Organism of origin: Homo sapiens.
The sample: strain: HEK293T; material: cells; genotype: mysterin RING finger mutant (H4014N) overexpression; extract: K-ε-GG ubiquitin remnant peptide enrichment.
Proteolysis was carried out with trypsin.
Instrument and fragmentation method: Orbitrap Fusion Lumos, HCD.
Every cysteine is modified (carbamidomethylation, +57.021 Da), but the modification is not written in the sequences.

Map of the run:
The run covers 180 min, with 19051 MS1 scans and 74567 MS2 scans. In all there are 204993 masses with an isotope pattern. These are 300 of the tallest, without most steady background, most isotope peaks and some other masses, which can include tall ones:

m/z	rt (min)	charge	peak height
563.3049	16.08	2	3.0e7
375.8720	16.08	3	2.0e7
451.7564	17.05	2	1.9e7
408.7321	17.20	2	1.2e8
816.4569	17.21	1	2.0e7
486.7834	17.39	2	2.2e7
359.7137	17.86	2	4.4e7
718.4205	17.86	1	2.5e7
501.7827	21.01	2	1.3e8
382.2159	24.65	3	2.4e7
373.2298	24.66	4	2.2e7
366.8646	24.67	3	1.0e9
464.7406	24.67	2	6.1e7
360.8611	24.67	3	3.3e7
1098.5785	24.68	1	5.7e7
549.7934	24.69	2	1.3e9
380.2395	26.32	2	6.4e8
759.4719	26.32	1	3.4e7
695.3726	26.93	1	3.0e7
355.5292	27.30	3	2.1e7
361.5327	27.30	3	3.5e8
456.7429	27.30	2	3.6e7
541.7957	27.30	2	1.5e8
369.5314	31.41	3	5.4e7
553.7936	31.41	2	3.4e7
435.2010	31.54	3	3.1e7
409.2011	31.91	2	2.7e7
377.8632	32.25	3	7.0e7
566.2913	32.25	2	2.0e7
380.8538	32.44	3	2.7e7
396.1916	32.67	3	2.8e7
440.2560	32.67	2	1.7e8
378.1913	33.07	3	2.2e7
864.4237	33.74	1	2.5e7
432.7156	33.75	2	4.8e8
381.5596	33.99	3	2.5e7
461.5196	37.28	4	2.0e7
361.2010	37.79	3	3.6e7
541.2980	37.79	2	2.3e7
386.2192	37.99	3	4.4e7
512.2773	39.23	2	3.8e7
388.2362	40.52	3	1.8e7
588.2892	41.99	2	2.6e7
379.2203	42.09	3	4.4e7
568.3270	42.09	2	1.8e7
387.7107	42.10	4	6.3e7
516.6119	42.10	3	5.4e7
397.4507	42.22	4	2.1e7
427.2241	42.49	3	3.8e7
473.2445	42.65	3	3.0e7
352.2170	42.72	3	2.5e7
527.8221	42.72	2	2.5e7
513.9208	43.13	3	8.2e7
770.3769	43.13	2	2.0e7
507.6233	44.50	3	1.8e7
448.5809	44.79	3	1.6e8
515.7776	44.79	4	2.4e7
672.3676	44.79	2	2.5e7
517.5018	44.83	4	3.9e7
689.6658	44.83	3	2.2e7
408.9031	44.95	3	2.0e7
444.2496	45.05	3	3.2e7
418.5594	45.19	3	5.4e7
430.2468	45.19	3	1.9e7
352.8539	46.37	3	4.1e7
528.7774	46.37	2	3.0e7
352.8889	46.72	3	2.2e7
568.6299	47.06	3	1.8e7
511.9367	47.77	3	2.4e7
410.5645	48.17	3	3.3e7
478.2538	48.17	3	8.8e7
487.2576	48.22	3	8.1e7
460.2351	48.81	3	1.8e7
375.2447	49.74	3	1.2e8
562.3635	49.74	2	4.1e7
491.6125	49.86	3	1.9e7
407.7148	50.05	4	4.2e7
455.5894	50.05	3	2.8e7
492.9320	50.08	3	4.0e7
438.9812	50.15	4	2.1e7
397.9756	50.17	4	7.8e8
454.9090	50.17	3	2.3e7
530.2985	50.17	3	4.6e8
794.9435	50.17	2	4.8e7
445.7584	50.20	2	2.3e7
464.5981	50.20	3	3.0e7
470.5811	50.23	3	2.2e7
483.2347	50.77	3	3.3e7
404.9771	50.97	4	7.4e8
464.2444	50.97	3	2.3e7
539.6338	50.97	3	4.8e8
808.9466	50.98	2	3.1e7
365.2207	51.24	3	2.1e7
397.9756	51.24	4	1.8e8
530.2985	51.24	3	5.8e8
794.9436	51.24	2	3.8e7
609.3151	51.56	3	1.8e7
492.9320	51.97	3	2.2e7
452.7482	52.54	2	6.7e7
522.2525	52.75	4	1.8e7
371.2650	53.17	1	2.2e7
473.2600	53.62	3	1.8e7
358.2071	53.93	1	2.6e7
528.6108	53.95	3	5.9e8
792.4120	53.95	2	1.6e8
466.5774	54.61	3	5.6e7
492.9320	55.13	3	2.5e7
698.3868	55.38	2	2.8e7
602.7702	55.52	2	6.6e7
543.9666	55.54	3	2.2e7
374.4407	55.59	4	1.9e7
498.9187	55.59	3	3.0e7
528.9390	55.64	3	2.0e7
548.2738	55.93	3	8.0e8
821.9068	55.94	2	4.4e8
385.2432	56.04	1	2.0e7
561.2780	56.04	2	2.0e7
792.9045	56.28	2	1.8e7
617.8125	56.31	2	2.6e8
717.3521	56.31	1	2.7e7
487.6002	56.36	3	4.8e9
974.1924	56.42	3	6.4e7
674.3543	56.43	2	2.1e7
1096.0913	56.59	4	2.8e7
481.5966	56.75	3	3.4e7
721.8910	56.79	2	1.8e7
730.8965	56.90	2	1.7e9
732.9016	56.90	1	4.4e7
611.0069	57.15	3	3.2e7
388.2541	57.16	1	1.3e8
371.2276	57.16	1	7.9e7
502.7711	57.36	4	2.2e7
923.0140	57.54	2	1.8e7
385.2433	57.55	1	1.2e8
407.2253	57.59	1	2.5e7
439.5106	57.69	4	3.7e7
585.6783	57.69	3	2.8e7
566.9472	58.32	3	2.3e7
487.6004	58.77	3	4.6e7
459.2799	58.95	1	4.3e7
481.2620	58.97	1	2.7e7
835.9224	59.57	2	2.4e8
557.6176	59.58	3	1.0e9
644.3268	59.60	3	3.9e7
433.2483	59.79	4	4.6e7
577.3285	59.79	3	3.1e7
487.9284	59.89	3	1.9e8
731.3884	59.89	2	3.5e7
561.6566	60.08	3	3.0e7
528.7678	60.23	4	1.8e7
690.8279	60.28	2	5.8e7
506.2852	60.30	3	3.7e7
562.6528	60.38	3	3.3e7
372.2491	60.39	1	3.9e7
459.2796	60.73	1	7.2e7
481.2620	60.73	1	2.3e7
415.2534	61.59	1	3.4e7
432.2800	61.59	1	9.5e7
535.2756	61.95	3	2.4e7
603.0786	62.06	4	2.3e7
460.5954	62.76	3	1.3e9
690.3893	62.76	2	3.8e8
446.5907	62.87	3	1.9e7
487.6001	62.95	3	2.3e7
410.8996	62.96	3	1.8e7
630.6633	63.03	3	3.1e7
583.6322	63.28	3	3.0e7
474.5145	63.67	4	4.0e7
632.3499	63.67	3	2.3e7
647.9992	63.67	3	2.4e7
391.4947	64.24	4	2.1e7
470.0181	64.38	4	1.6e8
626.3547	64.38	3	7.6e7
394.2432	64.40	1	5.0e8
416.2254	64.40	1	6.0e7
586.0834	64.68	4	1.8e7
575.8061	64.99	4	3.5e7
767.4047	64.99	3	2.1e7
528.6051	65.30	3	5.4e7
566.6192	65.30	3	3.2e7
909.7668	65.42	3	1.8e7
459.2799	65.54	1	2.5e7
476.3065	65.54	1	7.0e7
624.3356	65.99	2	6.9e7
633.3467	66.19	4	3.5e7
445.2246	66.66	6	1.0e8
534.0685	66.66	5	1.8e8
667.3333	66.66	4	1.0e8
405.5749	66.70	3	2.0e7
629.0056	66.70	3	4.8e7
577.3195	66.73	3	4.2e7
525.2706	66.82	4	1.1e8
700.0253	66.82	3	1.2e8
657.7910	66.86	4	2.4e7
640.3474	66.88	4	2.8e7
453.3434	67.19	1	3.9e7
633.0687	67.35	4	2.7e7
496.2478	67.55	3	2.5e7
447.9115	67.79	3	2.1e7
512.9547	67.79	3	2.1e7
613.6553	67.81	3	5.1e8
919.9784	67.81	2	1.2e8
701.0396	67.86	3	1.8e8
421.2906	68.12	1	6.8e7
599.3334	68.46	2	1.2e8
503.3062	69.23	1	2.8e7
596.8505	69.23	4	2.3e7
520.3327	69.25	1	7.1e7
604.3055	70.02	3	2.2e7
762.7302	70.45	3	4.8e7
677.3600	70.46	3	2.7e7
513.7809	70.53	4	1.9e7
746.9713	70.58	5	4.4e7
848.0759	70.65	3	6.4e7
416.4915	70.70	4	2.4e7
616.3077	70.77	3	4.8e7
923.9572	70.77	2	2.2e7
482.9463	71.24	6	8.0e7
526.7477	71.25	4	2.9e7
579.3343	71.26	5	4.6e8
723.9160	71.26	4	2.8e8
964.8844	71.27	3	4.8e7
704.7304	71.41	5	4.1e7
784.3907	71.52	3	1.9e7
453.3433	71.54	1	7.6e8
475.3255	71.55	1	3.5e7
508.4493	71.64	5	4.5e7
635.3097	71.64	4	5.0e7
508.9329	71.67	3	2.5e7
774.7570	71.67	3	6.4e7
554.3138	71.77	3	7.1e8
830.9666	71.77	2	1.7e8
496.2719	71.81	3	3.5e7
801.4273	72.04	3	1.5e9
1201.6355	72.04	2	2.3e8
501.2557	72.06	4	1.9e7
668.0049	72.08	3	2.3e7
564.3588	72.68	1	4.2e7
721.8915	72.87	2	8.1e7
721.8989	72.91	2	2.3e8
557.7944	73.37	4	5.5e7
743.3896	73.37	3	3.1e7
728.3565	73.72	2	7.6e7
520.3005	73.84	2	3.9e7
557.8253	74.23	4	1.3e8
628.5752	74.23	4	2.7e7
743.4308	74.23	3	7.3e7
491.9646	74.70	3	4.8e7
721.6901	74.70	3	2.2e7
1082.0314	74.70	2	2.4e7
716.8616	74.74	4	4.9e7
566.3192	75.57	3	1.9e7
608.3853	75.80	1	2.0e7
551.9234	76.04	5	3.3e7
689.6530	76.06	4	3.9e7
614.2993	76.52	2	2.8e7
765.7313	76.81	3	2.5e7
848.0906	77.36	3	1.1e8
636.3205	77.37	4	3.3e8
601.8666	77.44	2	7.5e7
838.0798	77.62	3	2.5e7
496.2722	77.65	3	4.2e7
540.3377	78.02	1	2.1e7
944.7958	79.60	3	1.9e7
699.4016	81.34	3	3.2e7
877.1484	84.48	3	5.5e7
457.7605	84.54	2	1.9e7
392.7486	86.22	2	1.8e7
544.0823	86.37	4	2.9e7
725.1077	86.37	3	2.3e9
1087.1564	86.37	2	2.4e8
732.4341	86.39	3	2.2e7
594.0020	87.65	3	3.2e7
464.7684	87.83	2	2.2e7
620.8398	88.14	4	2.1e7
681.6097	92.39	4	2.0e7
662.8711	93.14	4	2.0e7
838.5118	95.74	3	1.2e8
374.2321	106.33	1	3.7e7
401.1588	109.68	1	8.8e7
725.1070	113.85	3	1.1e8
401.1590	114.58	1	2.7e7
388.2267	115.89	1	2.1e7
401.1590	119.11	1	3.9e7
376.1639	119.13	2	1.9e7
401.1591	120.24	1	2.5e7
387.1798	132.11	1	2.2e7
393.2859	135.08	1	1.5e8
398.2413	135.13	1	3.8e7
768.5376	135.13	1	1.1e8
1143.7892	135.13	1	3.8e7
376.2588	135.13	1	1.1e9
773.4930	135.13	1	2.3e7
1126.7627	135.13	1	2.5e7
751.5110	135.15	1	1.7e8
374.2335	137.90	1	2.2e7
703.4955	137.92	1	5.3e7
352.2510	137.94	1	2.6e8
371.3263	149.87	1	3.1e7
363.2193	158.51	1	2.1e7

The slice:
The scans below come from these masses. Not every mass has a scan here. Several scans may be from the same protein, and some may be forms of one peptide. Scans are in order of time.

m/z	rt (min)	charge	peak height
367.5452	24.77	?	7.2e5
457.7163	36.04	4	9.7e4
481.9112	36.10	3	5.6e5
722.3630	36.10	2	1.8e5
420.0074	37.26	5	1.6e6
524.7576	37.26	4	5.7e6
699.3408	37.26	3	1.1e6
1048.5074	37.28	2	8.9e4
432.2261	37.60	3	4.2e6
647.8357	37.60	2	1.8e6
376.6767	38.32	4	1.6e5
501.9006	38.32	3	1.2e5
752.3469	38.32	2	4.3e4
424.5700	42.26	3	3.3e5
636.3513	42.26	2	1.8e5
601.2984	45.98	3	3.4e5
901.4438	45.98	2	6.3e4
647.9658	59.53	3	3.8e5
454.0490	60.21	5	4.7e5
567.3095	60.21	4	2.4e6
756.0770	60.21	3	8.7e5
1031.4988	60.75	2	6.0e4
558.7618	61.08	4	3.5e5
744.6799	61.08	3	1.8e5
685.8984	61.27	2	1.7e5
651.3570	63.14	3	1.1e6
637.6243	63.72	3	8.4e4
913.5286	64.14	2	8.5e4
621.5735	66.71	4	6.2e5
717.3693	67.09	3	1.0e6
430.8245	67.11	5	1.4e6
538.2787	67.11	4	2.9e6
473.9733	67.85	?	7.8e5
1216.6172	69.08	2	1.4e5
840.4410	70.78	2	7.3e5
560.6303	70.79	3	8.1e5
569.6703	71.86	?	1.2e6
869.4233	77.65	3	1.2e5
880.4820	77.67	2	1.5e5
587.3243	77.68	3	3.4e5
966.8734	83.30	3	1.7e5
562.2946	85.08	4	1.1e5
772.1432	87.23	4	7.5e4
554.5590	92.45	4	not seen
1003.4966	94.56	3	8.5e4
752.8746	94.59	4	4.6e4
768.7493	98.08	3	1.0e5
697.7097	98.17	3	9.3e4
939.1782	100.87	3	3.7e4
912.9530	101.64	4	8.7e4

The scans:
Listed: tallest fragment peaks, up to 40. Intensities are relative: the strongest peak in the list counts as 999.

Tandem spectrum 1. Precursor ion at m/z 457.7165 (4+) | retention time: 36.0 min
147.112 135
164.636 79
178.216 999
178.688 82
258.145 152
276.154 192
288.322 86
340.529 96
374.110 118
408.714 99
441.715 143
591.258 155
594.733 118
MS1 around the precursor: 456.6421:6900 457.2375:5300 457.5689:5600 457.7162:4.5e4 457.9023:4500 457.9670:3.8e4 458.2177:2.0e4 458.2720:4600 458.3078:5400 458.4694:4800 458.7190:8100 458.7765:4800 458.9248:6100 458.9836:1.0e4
Peptide call: M[Oxidation]VQEAEK[GG]YKAEDEK (confidence 0.60) or M[Oxidation]VQEAEKYK[GG]AEDEK (confidence 0.30)
Same sequence; the site is what is uncertain.
From: Heat shock cognate 71 kDa protein (HSPA8, P11142)
Fragment matches for the leading candidate: y1 = 147.112, y2-H2O = 258.145, y2 = 276.154, y7++ = 441.715, y5 = 591.258

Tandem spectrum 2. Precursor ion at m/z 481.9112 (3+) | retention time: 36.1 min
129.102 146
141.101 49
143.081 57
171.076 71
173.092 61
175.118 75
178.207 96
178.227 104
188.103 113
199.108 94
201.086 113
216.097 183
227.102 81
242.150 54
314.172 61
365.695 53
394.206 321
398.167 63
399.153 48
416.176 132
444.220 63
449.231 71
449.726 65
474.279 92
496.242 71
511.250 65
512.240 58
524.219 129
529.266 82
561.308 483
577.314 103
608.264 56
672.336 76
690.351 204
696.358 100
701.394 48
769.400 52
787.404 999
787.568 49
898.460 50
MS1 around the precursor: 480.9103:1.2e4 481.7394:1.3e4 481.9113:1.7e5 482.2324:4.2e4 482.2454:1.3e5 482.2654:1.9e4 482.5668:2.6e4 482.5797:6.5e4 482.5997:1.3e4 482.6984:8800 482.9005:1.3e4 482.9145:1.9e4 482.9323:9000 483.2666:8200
Peptide call: NTAELQPESGK[GG]R (confidence 0.99)
From: Protein phosphatase 1G (PPM1G, O15355)
Fragment matches: int. TA = 173.092, y1 = 175.118, a2 = 188.103, int. PE-CO = 199.108, int. AE = 201.086, b2 = 216.097, int. PE = 227.102, int. LQ = 242.150, int. AEL = 314.172, y6++ = 394.206, b4-H2O = 398.167, b4-NH3 = 399.153, b4 = 416.176, y7-H2O++ = 449.231, y7-NH3++ = 449.726, y3 = 474.279, b5-H2O = 511.250, b5 = 529.266, y4 = 561.308, y5-H2O = 672.336, y5 = 690.351, y6-H2O = 769.400, y6 = 787.404

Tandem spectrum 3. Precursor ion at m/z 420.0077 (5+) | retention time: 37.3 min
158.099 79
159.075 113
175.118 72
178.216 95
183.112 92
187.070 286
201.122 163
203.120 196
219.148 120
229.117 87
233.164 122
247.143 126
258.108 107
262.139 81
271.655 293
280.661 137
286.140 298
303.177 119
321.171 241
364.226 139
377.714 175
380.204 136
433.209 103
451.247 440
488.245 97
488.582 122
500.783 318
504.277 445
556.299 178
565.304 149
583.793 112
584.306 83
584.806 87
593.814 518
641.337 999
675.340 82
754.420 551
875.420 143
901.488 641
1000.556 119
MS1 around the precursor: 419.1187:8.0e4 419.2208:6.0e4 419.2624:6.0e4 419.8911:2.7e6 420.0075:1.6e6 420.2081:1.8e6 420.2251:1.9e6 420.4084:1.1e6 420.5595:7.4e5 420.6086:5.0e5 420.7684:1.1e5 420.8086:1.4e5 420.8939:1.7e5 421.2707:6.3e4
Peptide call: MVQEAEK[GG]YKAEDEKQR (confidence 0.85) or MVQEAEKYK[GG]AEDEKQR (confidence 0.05)
Same sequence; the site is what is uncertain.
From: Heat shock cognate 71 kDa protein (HSPA8, P11142)
Fragment matches for the leading candidate: y1 = 175.118, a2 = 203.120, y4-H2O++ = 271.655, y4++ = 280.661, y2 = 303.177, y9++ = 583.793, y5 = 675.340, y7 = 875.420

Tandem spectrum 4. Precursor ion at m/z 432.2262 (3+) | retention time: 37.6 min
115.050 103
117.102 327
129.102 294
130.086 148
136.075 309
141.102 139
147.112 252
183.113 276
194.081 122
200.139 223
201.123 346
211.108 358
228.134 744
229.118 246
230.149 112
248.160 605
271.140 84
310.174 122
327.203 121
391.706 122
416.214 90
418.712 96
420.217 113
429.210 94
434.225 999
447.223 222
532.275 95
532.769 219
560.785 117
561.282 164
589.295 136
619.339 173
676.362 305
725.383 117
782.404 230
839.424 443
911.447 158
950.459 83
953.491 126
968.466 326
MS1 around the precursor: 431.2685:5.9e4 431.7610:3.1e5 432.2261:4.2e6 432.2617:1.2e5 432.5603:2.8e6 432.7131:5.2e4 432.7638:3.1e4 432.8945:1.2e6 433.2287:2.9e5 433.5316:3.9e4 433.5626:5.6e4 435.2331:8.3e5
Peptide call: VQVEYK[GG]GETK (confidence 0.99)
From: Heat shock cognate 71 kDa protein (HSPA8, P11142) (or a close relative)
Fragment matches: y1-H2O = 129.102, y1-NH3 = 130.086, imm(Y) = 136.075, y1 = 147.112, a2 = 200.139, int. VE-CO = 201.123, b2-NH3 = 211.108, b2 = 228.134, int. VE = 229.118, y2-H2O = 230.149, y2 = 248.160, b3-NH3 = 310.174, b3 = 327.203, y4-H2O = 416.214, y6++ = 420.217, int. K[GG]GE = 429.210, y4 = 434.225, y9-H2O++ = 589.295, y5 = 676.362, y6 = 839.424, y7-H2O = 950.459, y7 = 968.466

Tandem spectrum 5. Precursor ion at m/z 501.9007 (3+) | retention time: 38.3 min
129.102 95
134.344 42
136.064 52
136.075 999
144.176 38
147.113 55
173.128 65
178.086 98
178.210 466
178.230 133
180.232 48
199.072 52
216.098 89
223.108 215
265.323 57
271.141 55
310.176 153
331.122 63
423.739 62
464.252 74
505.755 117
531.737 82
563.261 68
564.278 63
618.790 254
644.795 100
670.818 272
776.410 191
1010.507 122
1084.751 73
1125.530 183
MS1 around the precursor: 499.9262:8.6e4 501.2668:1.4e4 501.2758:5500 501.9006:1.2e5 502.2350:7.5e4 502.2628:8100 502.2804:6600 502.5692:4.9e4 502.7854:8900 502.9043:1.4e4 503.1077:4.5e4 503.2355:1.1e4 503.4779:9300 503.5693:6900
Peptide call: YSQDSFSK[GG]HYK (confidence 0.99)
From: Ras-related protein Rab-7L1 (RAB29, O14966)
Fragment matches: y1-H2O = 129.102, imm(Y) = 136.075, y1 = 147.113, int. SQ = 216.098, a2 = 223.108, y2 = 310.176, int. SQD = 331.122, y7++ = 505.755, int. SFSK[GG] = 564.278, y9-NH3++ = 618.790, y10++ = 670.818, y5 = 776.410, y7 = 1010.507, y8 = 1125.530

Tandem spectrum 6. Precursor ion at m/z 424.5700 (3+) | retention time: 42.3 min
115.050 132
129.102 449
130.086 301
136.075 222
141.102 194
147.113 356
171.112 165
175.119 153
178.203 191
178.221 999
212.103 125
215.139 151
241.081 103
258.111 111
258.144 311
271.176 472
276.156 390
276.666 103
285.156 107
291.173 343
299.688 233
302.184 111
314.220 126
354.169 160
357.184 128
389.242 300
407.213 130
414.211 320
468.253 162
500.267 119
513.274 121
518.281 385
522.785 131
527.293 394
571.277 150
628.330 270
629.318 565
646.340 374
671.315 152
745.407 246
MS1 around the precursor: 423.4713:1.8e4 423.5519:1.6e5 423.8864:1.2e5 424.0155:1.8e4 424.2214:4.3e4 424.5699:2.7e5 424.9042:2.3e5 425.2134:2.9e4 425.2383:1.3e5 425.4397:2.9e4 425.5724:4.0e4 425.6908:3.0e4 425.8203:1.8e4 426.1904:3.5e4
Peptide call: LGNK[GG]VQELEK (confidence 0.99)
From: Syntaxin-4 (STX4, Q12846)
Fragment matches: y1-H2O = 129.102, y1-NH3 = 130.086, y1 = 147.113, b2 = 171.112, y2-H2O = 258.144, y2 = 276.156, b3 = 285.156, y3 = 389.242, int. GNK[GG] = 414.211, y4-H2O = 500.267, int. GNK[GG]V = 513.274, y4 = 518.281, b4 = 527.293, y5-H2O = 628.330, y5-NH3 = 629.318, y5 = 646.340, y6 = 745.407

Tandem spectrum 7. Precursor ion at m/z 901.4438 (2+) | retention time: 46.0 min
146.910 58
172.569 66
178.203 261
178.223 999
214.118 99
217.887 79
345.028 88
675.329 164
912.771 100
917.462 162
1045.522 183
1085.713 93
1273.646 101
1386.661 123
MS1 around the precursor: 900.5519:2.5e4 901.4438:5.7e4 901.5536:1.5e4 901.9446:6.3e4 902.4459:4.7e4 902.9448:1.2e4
Peptide call: AAAMANNLQK[GG]GSAGPMR (confidence 0.90)
From: RNA-binding protein 39 (RBM39, Q14498)
Fragment matches: b3 = 214.118, y7 = 675.329, y8 = 917.462, y9 = 1045.522

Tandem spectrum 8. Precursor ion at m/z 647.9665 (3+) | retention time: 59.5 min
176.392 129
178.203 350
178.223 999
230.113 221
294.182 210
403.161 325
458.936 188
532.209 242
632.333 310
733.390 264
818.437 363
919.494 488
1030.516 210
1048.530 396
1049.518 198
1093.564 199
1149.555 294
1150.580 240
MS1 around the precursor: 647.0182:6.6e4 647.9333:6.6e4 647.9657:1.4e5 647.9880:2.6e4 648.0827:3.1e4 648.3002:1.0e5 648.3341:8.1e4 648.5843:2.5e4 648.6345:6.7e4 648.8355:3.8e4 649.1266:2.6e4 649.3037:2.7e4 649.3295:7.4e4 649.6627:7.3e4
Peptide call: EN[Deamidated]GFTGWTETSVK[GG]ENK (confidence 0.90)
From: Ras-related protein Rab-7L1 (RAB29, O14966)
Fragment matches: b5-H2O = 532.209, y4 = 632.333, y6 = 818.437, y7 = 919.494, y8-H2O = 1030.516, y8 = 1048.530, y9 = 1149.555

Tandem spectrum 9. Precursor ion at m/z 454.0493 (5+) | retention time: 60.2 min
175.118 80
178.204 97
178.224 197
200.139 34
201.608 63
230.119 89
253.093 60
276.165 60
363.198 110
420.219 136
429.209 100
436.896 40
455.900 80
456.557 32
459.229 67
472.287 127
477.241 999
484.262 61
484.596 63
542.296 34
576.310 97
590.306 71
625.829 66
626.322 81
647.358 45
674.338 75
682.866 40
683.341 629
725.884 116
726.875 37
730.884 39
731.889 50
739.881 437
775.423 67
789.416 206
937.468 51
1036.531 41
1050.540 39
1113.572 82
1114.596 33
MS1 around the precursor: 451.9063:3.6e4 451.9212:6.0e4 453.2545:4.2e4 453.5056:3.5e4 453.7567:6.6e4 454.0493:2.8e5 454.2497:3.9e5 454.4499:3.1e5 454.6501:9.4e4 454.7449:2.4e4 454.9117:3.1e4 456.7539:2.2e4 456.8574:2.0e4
Peptide call: DAK[GG]LDKSQIHDIVLVGGSTR (confidence 0.98)
From: Heat shock cognate 71 kDa protein (HSPA8, P11142)
Fragment matches: y1 = 175.118, y4-H2O++ = 201.608, y5-H2O++ = 230.119, int. HD = 253.093, y2 = 276.165, y3 = 363.198, y4 = 420.219, b3 = 429.209, b11+++ = 455.900, y5-H2O = 459.229, y5 = 477.241, b4 = 542.296, y6 = 576.310, b10++ = 625.829, b11-H2O++ = 674.338, b11++ = 683.341, b12-H2O++ = 730.884, b12++ = 739.881, b13++ = 789.416

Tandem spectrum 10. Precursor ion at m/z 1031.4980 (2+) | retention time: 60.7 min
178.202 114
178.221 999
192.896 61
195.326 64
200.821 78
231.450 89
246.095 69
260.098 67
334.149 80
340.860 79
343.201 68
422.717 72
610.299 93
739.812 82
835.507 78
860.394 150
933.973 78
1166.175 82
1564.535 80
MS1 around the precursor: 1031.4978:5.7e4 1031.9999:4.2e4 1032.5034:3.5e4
Peptide call: DKVSSK[GG]NSLESYAFNMK (confidence 0.50) or DK[GG]VSSKNSLESYAFNMK (confidence 0.10)
Same sequence; the site is what is uncertain.
From: Heat shock cognate 71 kDa protein (HSPA8, P11142), if the peptide is right
Fragment matches for the leading candidate: b3 = 343.201, y5 = 610.299, y7 = 860.394

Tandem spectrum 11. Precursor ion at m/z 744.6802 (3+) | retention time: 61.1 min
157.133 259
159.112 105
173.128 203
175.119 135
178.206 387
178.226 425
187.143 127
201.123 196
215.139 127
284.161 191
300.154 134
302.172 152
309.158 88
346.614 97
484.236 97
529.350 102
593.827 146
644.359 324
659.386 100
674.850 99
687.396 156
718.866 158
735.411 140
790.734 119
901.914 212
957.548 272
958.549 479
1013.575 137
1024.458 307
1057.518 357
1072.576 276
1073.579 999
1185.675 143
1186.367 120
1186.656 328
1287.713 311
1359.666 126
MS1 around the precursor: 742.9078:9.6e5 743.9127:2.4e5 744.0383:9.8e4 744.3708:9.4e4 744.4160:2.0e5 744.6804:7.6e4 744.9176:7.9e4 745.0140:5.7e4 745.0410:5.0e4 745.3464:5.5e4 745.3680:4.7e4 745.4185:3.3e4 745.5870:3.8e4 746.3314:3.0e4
Peptide call: ALDMSYDHK[GG]PEDEVELAR (confidence 0.90)
From: Protein phosphatase 1G (PPM1G, O15355)
Fragment matches: a2 = 157.133, y1 = 175.119, b3 = 300.154, y11++ = 718.866, y16++ = 1024.458, y9 = 1057.518

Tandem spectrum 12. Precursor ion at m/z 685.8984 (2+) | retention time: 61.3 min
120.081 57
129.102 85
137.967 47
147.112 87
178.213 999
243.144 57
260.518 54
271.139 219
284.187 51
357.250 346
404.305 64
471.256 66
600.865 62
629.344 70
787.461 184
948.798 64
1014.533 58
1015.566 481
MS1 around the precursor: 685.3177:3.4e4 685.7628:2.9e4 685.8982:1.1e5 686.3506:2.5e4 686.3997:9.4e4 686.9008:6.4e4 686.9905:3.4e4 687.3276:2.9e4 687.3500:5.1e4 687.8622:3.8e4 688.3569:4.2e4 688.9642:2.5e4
Peptide call: IK[GG]DLSTIEPLK (confidence 0.50) or LK[GG]DISTLEPLK (confidence 0.50)
I/L variants: identical fragment masses.
From: Acidic leucine-rich nuclear phosphoprotein 32 family member A (ANP32A, P39687) (or a close relative)
Fragment matches for the leading candidate: y1-H2O = 129.102, y1 = 147.112, y3 = 357.250, b3 = 471.256, y7 = 787.461, b8 = 1014.533, y9 = 1015.566

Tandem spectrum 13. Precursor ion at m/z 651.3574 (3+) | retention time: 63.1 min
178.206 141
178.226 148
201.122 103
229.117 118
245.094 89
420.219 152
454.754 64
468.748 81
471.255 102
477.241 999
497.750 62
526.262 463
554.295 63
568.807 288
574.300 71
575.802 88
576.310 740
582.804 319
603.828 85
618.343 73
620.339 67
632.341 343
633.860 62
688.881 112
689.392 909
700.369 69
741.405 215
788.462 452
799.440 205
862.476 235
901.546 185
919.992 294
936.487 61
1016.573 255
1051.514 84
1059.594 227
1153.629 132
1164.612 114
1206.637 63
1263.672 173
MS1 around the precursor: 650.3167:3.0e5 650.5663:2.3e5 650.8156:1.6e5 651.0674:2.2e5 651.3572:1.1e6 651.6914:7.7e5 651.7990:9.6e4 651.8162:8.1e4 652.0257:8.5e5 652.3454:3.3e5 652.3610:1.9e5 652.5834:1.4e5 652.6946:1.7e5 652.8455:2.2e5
Relative to scan 9, the neutral mass is about 314.16 Da lighter. The peaks in common include scan 9's y4, y5 and y6. Moved by the same mass, divided by the ion's charge: that scan's b10++ to 468.748 (b7++ here), b11++ to 526.262 (b8++ here), b12++ to 582.804 (b9++ here), b13++ to 632.341 (b10++ here).
Peptide call: LDK[GG]SQIHDIVLVGGSTR (confidence 0.99)
From: Heat shock cognate 71 kDa protein (HSPA8, P11142)
Fragment matches: a2 = 201.122, b2 = 229.117, y4 = 420.219, b7++ = 468.748, b3 = 471.255, y5 = 477.241, b8++ = 526.262, y11-NH3++ = 568.807, y6 = 576.310, b9++ = 582.804, b10++ = 632.341, y12++ = 633.860, b11++ = 688.881, y7 = 689.392, y14++ = 741.405, y8 = 788.462, y15++ = 862.476, y9 = 901.546, y16++ = 919.992, b7 = 936.487, y10 = 1016.573, b8 = 1051.514, y11 = 1153.629, b10 = 1263.672

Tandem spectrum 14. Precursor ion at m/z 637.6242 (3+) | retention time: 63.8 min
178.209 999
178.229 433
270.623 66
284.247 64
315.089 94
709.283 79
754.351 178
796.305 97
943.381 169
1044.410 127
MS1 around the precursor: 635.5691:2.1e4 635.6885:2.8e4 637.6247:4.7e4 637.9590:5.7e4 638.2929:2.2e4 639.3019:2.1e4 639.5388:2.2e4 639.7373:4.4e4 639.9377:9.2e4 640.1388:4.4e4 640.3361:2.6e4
Peptide call: SK[GG]GYGFITFSDSECAK (confidence 0.90)
From: RNA-binding protein 39 (RBM39, Q14498)
Fragment matches: y6 = 709.283, b6 = 754.351, y7 = 796.305, y8 = 943.381, y9 = 1044.410

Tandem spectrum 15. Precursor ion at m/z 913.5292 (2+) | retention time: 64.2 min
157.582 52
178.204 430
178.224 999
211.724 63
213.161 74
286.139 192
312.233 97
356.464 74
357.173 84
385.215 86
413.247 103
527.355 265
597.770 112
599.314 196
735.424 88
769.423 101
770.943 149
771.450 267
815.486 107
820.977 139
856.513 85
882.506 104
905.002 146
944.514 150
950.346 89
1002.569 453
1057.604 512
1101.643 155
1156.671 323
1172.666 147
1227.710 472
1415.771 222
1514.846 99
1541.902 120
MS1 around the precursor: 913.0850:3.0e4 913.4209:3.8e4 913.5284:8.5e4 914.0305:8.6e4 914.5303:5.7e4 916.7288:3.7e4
Peptide call: VLVVGDAAVGK[GG]TSLVQR (confidence 0.90)
From: Ras-related protein Rab-7L1 (RAB29, O14966)
Fragment matches: b2 = 213.161, b3 = 312.233, y3-NH3 = 385.215, p-NH3++ = 905.002, y8 = 1002.569, y9 = 1101.643, y10 = 1172.666, y13 = 1415.771, y14 = 1514.846

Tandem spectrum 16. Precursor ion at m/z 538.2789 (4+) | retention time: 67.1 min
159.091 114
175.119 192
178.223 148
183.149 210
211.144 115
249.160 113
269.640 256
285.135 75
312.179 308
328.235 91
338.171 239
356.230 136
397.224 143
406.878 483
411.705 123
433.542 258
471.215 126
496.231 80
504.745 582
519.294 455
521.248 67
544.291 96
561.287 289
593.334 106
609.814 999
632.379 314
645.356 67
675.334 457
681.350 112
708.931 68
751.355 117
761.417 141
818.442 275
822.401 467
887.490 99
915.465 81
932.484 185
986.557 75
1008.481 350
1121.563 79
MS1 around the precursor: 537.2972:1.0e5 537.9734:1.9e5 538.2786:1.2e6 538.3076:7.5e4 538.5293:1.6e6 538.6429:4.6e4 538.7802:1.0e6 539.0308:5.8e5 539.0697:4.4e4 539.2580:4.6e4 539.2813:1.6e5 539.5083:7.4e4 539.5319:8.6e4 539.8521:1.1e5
Peptide call: K[GG]LYLEGNPLWFHPEHR (confidence 0.99)
From: Serine/threonine-protein kinase 11-interacting protein (STK11IP, Q8N1F8)
Fragment matches: imm(W) = 159.091, y1 = 175.119, int. PL-CO = 183.149, int. PL = 211.144, y4++ = 269.640, int. FH = 285.135, y2 = 312.179, a2 = 328.235, y5++ = 338.171, b2 = 356.230, int. PLW = 397.224, y9+++ = 406.878, y6++ = 411.705, int. WFH = 471.215, y7-NH3++ = 496.231, y7++ = 504.745, b3 = 519.294, y4-NH3 = 521.248, int. PLWF = 544.291, y8++ = 561.287, y9++ = 609.814, b4 = 632.379, y5 = 675.334, int. PLWFH = 681.350, y12-NH3++ = 751.355, b5 = 761.417, b6 = 818.442, y6 = 822.401, b7-NH3 = 915.465, b7 = 932.484, y7 = 1008.481, y8 = 1121.563

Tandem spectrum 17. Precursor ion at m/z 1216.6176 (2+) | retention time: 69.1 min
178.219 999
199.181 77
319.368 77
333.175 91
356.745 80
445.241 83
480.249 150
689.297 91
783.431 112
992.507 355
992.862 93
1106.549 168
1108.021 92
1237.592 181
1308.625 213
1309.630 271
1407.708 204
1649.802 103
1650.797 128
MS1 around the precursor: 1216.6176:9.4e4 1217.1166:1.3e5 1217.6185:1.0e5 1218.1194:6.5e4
Peptide call: LIGDAAK[GG]NQVAMNPTNTVFDAK (confidence 0.90)
From: Heat shock cognate 71 kDa protein (HSPA8, P11142)
Fragment matches: a2 = 199.181, y3 = 333.175, y4 = 480.249, b7 = 783.431, y9 = 992.507, y10 = 1106.549, y11 = 1237.592, y12 = 1308.625, y12 M+1 = 1309.630, y13 = 1407.708, y15 = 1649.802, y15 M+1 = 1650.797

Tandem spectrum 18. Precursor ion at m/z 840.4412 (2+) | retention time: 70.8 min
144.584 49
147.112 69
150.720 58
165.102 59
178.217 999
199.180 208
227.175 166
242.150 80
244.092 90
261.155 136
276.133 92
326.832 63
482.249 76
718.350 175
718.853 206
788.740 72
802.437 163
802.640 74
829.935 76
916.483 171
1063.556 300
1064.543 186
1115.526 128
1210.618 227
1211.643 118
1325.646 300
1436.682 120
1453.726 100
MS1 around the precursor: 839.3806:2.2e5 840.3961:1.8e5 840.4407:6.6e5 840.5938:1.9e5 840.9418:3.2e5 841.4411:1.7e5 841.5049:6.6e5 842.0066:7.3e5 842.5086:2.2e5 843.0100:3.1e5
Peptide call: LLQDFFNGK[GG]ELNK (confidence 0.98)
From: Heat shock cognate 71 kDa protein (HSPA8, P11142) (or a close relative)
Fragment matches: y1 = 147.112, a2 = 199.180, b2 = 227.175, int. LQ = 242.150, int. QD = 244.092, y2 = 261.155, y11-H2O++ = 718.350, y11-H2O++ M+1 = 718.853, y6 = 802.437, y7 = 916.483, y8 = 1063.556, y9 = 1210.618, y10 = 1325.646, y11-NH3 = 1436.682

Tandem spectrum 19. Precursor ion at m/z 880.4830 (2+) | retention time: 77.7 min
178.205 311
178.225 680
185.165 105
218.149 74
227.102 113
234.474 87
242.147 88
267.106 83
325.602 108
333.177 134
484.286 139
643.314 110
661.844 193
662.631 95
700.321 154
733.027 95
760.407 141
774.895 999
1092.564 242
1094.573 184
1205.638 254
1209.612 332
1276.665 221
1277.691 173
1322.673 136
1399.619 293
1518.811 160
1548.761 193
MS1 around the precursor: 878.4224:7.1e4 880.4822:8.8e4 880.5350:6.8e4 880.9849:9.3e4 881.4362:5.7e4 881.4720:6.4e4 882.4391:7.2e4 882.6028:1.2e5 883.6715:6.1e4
Peptide call: LQK[GG]ALEDAFLAIDAK (confidence 0.90)
From: Protein phosphatase 1G (PPM1G, O15355)
Fragment matches: y2 = 218.149, b2 = 242.147, y3 = 333.177, b3 = 484.286, y10 = 1092.564, y11 = 1205.638, y12 = 1276.665, y13 = 1518.811

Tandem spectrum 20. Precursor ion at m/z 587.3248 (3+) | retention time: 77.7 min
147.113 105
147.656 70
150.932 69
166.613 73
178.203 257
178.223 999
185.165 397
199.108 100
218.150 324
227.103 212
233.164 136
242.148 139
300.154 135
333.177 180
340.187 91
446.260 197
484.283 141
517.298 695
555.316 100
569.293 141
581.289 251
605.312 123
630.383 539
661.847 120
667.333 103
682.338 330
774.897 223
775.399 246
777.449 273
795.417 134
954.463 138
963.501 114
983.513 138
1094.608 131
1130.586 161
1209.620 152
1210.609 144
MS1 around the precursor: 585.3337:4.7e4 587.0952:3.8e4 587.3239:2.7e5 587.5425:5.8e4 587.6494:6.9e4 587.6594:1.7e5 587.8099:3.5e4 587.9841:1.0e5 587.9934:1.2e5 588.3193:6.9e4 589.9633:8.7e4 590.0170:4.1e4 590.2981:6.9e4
The same neutral mass as scan 19, in a different charge state and at about the same time. The peaks in common include that scan's b2, b3, y2 and y3.
Peptide call: LQK[GG]ALEDAFLAIDAK (confidence 0.99)
From: Protein phosphatase 1G (PPM1G, O15355)
Fragment matches: y1 = 147.113, y2 = 218.150, b2 = 242.148, int. AID = 300.154, y3 = 333.177, y4 = 446.260, b3 = 484.283, y5 = 517.298, b4 = 555.316, y6 = 630.383, y7 = 777.449, y9 = 963.501, b8 = 983.513, b9 = 1130.586

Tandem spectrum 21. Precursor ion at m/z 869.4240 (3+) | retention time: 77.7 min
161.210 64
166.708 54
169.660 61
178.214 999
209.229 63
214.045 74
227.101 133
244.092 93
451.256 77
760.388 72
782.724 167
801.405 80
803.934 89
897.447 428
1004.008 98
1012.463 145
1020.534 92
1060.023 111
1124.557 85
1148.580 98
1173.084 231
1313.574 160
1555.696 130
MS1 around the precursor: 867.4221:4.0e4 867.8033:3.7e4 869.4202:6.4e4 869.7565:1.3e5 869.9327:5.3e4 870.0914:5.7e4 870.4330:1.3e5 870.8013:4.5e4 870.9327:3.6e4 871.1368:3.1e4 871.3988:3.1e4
Peptide call: SSSPELVTHLK[GG]WDDPYYDIAR (confidence 0.90)
From: Rho GTPase-activating protein 1 (ARHGAP1, Q07960)
Fragment matches: int. PE = 227.101, b3-H2O = 244.092, b8 = 801.405, y7 = 897.447, y8 = 1012.463, y16++ = 1060.023, y17++ = 1124.557, y18++ = 1173.084, y10 = 1313.574, y11 = 1555.696

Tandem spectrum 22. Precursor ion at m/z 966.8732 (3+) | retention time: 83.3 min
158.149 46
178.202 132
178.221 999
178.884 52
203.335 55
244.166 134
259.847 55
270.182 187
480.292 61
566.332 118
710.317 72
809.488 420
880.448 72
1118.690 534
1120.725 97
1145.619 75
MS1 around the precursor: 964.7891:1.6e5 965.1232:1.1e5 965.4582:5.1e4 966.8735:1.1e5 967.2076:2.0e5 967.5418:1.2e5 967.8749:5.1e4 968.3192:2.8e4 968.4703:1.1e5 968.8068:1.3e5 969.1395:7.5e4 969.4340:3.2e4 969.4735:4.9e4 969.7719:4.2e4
Peptide call: VGILLDEASGVNK[GG]NQQPVLPAGLQVPK (confidence 0.60)
From: Exosome complex component 10 (EXOSC10, Q01780), if the peptide is right
Fragment matches: y2 = 244.166, b3 = 270.182, int. PAGLQV = 566.332, y8 = 809.488, y11 = 1118.690

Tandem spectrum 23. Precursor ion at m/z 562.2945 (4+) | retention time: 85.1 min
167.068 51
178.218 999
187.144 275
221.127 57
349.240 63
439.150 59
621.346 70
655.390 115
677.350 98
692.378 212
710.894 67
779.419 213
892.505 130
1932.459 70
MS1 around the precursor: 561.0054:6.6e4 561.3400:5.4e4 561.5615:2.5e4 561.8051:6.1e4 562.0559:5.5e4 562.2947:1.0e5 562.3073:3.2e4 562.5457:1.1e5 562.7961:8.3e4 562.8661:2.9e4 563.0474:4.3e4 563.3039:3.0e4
Peptide call: NLHVIDLDDATFLSAK[GG]FGR (confidence 0.60)
From: ARL14 effector protein (ARL14EP, Q8N8R7), if the peptide is right
Fragment matches: y4 = 621.346, b6 = 692.378, y6 = 779.419, y7 = 892.505

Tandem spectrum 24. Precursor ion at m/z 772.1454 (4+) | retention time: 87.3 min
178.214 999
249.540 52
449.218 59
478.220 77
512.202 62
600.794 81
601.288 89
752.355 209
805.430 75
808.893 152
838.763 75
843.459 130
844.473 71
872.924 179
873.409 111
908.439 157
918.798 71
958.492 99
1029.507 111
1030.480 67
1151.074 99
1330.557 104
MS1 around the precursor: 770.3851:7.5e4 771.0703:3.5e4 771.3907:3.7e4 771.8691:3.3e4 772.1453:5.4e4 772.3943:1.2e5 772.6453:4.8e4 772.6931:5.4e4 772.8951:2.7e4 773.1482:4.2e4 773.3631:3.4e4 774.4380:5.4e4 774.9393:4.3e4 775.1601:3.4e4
Peptide call: LTTEEVIK[GG]ELAQIAGRPTEDEDEKEK (confidence 0.60)
From: Protein phosphatase 1G (PPM1G, O15355), if the peptide is right
Fragment matches: y12+++ = 478.220, y13++ = 752.355, y14++ = 808.893, y15++ = 872.924, y16++ = 908.439, y18++ = 1029.507

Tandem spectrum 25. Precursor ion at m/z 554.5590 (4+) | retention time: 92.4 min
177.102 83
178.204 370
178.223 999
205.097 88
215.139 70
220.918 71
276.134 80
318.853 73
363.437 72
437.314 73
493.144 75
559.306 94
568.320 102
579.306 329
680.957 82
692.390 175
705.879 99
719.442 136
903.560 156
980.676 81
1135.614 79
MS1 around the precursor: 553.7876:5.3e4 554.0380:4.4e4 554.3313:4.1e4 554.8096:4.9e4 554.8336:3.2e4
Peptide call: KHLNTQQLTAFQLLFAWR (confidence 0.60)
From: Exosome complex component 10 (EXOSC10, Q01780), if the peptide is right
Fragment matches: b10-H2O++ = 559.306, b10++ = 568.320, y4 = 579.306, y5 = 692.390, b12++ = 705.879

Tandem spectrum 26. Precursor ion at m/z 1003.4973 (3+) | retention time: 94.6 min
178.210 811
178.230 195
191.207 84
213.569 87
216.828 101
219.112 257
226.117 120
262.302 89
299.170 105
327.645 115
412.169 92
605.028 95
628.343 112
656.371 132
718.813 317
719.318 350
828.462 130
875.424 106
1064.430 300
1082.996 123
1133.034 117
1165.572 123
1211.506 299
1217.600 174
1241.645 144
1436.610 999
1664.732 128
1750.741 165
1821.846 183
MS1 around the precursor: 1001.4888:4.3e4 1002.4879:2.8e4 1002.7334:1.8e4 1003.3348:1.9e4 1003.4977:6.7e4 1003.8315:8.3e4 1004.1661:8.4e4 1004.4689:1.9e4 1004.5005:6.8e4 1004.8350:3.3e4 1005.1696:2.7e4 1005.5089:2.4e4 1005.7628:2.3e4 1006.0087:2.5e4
Peptide call: FALGSVVAVTK[GG]ASGGLPQFGDEYDFYR (confidence 0.90)
From: Exosome complex component 10 (EXOSC10, Q01780)
Fragment matches: b2 = 219.112, int. PQ = 226.117, b7-H2O = 656.371, y11++ = 718.813, y11++ M+1 = 719.318, y8 = 1064.430, y18++ = 1082.996, y9 = 1211.506, y21++ = 1217.600, y11 = 1436.610, y15 = 1750.741

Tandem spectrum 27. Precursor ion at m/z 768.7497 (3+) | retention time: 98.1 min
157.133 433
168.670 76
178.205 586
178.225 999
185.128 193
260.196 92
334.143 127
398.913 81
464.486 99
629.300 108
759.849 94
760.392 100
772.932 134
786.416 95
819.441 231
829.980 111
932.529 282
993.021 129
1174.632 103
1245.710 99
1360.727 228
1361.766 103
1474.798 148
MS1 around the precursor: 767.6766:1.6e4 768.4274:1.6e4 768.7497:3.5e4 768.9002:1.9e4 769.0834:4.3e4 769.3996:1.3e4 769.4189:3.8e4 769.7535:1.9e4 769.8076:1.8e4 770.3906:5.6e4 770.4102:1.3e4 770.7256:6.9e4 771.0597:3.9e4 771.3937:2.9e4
Peptide call: ALEDAFLAIDAK[GG]LTTEEVIK (confidence 0.90)
From: Protein phosphatase 1G (PPM1G, O15355)
Fragment matches: a2 = 157.133, b2 = 185.128, y2 = 260.196, b6-H2O = 629.300, b7 = 760.392, y13++ = 772.932, y7 = 819.441, y8 = 932.529, y10 = 1245.710, y11 = 1360.727

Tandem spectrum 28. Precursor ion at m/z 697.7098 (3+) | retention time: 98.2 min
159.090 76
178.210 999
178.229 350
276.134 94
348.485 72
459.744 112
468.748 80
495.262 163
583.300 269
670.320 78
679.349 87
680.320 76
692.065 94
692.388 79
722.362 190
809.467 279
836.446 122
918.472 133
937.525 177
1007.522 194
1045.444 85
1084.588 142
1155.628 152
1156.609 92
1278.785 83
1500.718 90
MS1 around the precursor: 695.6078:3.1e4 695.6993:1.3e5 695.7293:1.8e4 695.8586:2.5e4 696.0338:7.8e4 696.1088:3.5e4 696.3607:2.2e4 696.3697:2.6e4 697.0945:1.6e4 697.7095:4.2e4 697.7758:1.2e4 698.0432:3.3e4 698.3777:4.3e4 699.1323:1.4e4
Peptide call: HLNTQQLTAFQLLFAW[Trp->Kynurenin]R (confidence 0.35)
From: Exosome complex component 10 (EXOSC10, Q01780), if the peptide is right
Fragment matches: imm(W) = 159.090, int. FQ = 276.134, b8-H2O++ = 459.744, b8++ = 468.748, b9-H2O++ = 495.262, y4 = 583.300, y5-NH3 = 679.349, b6 = 722.362, y6 = 809.467, b8-H2O = 918.472, y7 = 937.525, b9 = 1007.522, y8 = 1084.588, y9 = 1155.628

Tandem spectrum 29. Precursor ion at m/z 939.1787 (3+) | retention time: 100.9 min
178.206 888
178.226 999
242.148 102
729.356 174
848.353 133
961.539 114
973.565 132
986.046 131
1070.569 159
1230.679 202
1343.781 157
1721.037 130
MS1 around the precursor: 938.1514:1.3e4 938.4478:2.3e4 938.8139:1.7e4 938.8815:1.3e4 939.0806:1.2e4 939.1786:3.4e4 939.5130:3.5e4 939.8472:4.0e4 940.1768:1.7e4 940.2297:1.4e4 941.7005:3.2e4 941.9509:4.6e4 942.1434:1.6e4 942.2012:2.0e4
Peptide call: MTNTNLAVVFGPNLLWAK[GG]DAAITLK (confidence 0.50) or MTNTNLAVVFGPNLLWAKDAAITLK[GG] (confidence 0.05)
Same sequence; the site is what is uncertain.
From: Rho GTPase-activating protein 1 (ARHGAP1, Q07960), if the peptide is right
Fragment matches for the leading candidate: y8 = 973.565, y17++ = 986.046, y10 = 1230.679, y11 = 1343.781

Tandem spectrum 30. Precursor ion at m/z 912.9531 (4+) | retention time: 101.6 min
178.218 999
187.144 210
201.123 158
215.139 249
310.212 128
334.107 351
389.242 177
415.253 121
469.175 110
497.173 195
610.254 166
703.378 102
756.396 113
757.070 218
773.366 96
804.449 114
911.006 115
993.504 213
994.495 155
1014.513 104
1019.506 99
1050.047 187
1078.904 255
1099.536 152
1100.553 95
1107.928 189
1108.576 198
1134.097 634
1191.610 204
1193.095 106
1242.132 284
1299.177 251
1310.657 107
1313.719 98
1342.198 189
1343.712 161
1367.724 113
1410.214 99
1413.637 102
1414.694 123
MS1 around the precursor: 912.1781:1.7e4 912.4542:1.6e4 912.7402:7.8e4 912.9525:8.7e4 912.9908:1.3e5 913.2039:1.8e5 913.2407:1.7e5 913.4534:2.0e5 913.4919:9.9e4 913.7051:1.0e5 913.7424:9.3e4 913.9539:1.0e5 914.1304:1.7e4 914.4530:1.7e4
Peptide call: SDMYILNESLTDPAIVK[GG]VFHGADSDIEWLQK (confidence 0.75) or SDMYILNESLTDPAIVKVFHGADSDIEWLQK[GG] (confidence 0.15)
Same sequence; the site is what is uncertain.
From: Exosome complex component 10 (EXOSC10, Q01780)
Fragment matches for the leading candidate: b3 = 334.107, a4 = 469.175, b4 = 497.173, b5 = 610.254, y5 = 703.378, y19+++ = 756.396, y13++ = 773.366, y16++ = 993.504, b17-NH3++ = 994.495, y17++ = 1050.047, y19++ = 1134.097, y20++ = 1191.610, y21++ = 1242.132, y23++ = 1342.198

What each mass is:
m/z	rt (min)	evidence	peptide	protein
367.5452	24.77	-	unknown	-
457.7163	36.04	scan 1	M[Oxidation]VQEAEK[GG]YKAEDEK (site uncertain)	HSPA8
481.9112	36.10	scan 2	NTAELQPESGK[GG]R	PPM1G
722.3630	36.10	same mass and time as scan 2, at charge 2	NTAELQPESGK[GG]R	PPM1G
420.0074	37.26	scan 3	MVQEAEK[GG]YKAEDEKQR (site uncertain)	HSPA8
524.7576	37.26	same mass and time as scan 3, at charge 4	MVQEAEK[GG]YKAEDEKQR (site uncertain)	HSPA8
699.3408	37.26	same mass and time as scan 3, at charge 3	MVQEAEK[GG]YKAEDEKQR (site uncertain)	HSPA8
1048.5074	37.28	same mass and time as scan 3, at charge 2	MVQEAEK[GG]YKAEDEKQR (site uncertain)	HSPA8
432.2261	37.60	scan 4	VQVEYK[GG]GETK	HSPA8 (or a close relative)
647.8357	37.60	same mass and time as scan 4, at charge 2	VQVEYK[GG]GETK	HSPA8 (or a close relative)
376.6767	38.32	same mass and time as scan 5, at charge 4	YSQDSFSK[GG]HYK	RAB29
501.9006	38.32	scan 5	YSQDSFSK[GG]HYK	RAB29
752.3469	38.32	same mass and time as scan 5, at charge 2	YSQDSFSK[GG]HYK	RAB29
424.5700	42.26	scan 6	LGNK[GG]VQELEK	STX4
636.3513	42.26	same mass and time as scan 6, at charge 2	LGNK[GG]VQELEK	STX4
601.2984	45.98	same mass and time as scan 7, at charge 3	AAAMANNLQK[GG]GSAGPMR	RBM39
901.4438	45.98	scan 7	AAAMANNLQK[GG]GSAGPMR	RBM39
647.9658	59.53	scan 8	EN[Deamidated]GFTGWTETSVK[GG]ENK	RAB29
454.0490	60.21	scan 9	DAK[GG]LDKSQIHDIVLVGGSTR	HSPA8
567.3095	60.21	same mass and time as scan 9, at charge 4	DAK[GG]LDKSQIHDIVLVGGSTR	HSPA8
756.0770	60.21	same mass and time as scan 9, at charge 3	DAK[GG]LDKSQIHDIVLVGGSTR	HSPA8
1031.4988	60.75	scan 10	DKVSSK[GG]NSLESYAFNMK (only a guess)	HSPA8, if the peptide is right
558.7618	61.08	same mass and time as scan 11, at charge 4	ALDMSYDHK[GG]PEDEVELAR	PPM1G
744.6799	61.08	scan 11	ALDMSYDHK[GG]PEDEVELAR	PPM1G
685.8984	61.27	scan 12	IK[GG]DLSTIEPLK (I or L uncertain)	ANP32A (or a close relative)
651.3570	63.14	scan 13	LDK[GG]SQIHDIVLVGGSTR	HSPA8
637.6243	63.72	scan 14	SK[GG]GYGFITFSDSECAK	RBM39
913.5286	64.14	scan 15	VLVVGDAAVGK[GG]TSLVQR	RAB29
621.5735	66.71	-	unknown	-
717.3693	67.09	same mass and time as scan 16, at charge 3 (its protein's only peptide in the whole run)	K[GG]LYLEGNPLWFHPEHR	STK11IP (rests on one peptide)
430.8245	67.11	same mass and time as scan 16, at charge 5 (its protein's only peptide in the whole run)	K[GG]LYLEGNPLWFHPEHR	STK11IP (rests on one peptide)
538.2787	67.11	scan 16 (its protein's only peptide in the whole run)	K[GG]LYLEGNPLWFHPEHR	STK11IP (rests on one peptide)
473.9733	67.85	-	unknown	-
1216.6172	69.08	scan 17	LIGDAAK[GG]NQVAMNPTNTVFDAK	HSPA8
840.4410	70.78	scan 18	LLQDFFNGK[GG]ELNK	HSPA8 (or a close relative)
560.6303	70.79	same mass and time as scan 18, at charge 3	LLQDFFNGK[GG]ELNK	HSPA8 (or a close relative)
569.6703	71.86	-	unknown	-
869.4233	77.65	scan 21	SSSPELVTHLK[GG]WDDPYYDIAR	ARHGAP1
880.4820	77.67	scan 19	LQK[GG]ALEDAFLAIDAK	PPM1G
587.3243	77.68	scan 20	LQK[GG]ALEDAFLAIDAK	PPM1G
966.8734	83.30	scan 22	VGILLDEASGVNK[GG]NQQPVLPAGLQVPK (uncertain)	EXOSC10, if the peptide is right
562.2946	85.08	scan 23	NLHVIDLDDATFLSAK[GG]FGR (uncertain)	ARL14EP, if the peptide is right
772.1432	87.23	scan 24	LTTEEVIK[GG]ELAQIAGRPTEDEDEKEK (uncertain)	PPM1G, if the peptide is right
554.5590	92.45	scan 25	KHLNTQQLTAFQLLFAWR (uncertain)	EXOSC10, if the peptide is right
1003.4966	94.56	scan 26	FALGSVVAVTK[GG]ASGGLPQFGDEYDFYR	EXOSC10
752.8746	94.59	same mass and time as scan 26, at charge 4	FALGSVVAVTK[GG]ASGGLPQFGDEYDFYR	EXOSC10
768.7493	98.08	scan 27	ALEDAFLAIDAK[GG]LTTEEVIK	PPM1G
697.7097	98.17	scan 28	HLNTQQLTAFQLLFAW[Trp->Kynurenin]R (only a guess)	EXOSC10, if the peptide is right
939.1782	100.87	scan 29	MTNTNLAVVFGPNLLWAK[GG]DAAITLK (uncertain)	ARHGAP1, if the peptide is right
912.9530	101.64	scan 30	SDMYILNESLTDPAIVK[GG]VFHGADSDIEWLQK (site uncertain)	EXOSC10

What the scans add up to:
- Scans 1, 3, 4, 9, 13, 17 and 18: 7 peptides of Heat shock cognate 71 kDa protein (HSPA8, P11142). These scans cover residues 50-71, 103-112, 323-342, 349-361 and 518-533 of its 646 residues. 2 of the peptides could also come from a close relative. Scan 10 may belong here too.
- Scans 2, 11, 19, 20 and 27: 4 peptides of Protein phosphatase 1G (PPM1G, O15355). These scans cover residues 90-112, 359-376 and 509-520 of its 546 residues. Scan 24 may belong here too.
- Scans 5, 8 and 15: 3 peptides of Ras-related protein Rab-7L1 (RAB29, O14966). These scans cover residues 10-37 and 145-160 of its 203 residues.
- Scans 7 and 14: 2 peptides of RNA-binding protein 39 (RBM39, Q14498). These scans cover residues 235-251 and 290-305 of its 530 residues.
- Scans 26 and 30: 2 peptides of Exosome complex component 10 (EXOSC10, Q01780). These scans cover residues 38-64 and 347-377 of its 885 residues. Scans 22, 25 and 28 may belong here too.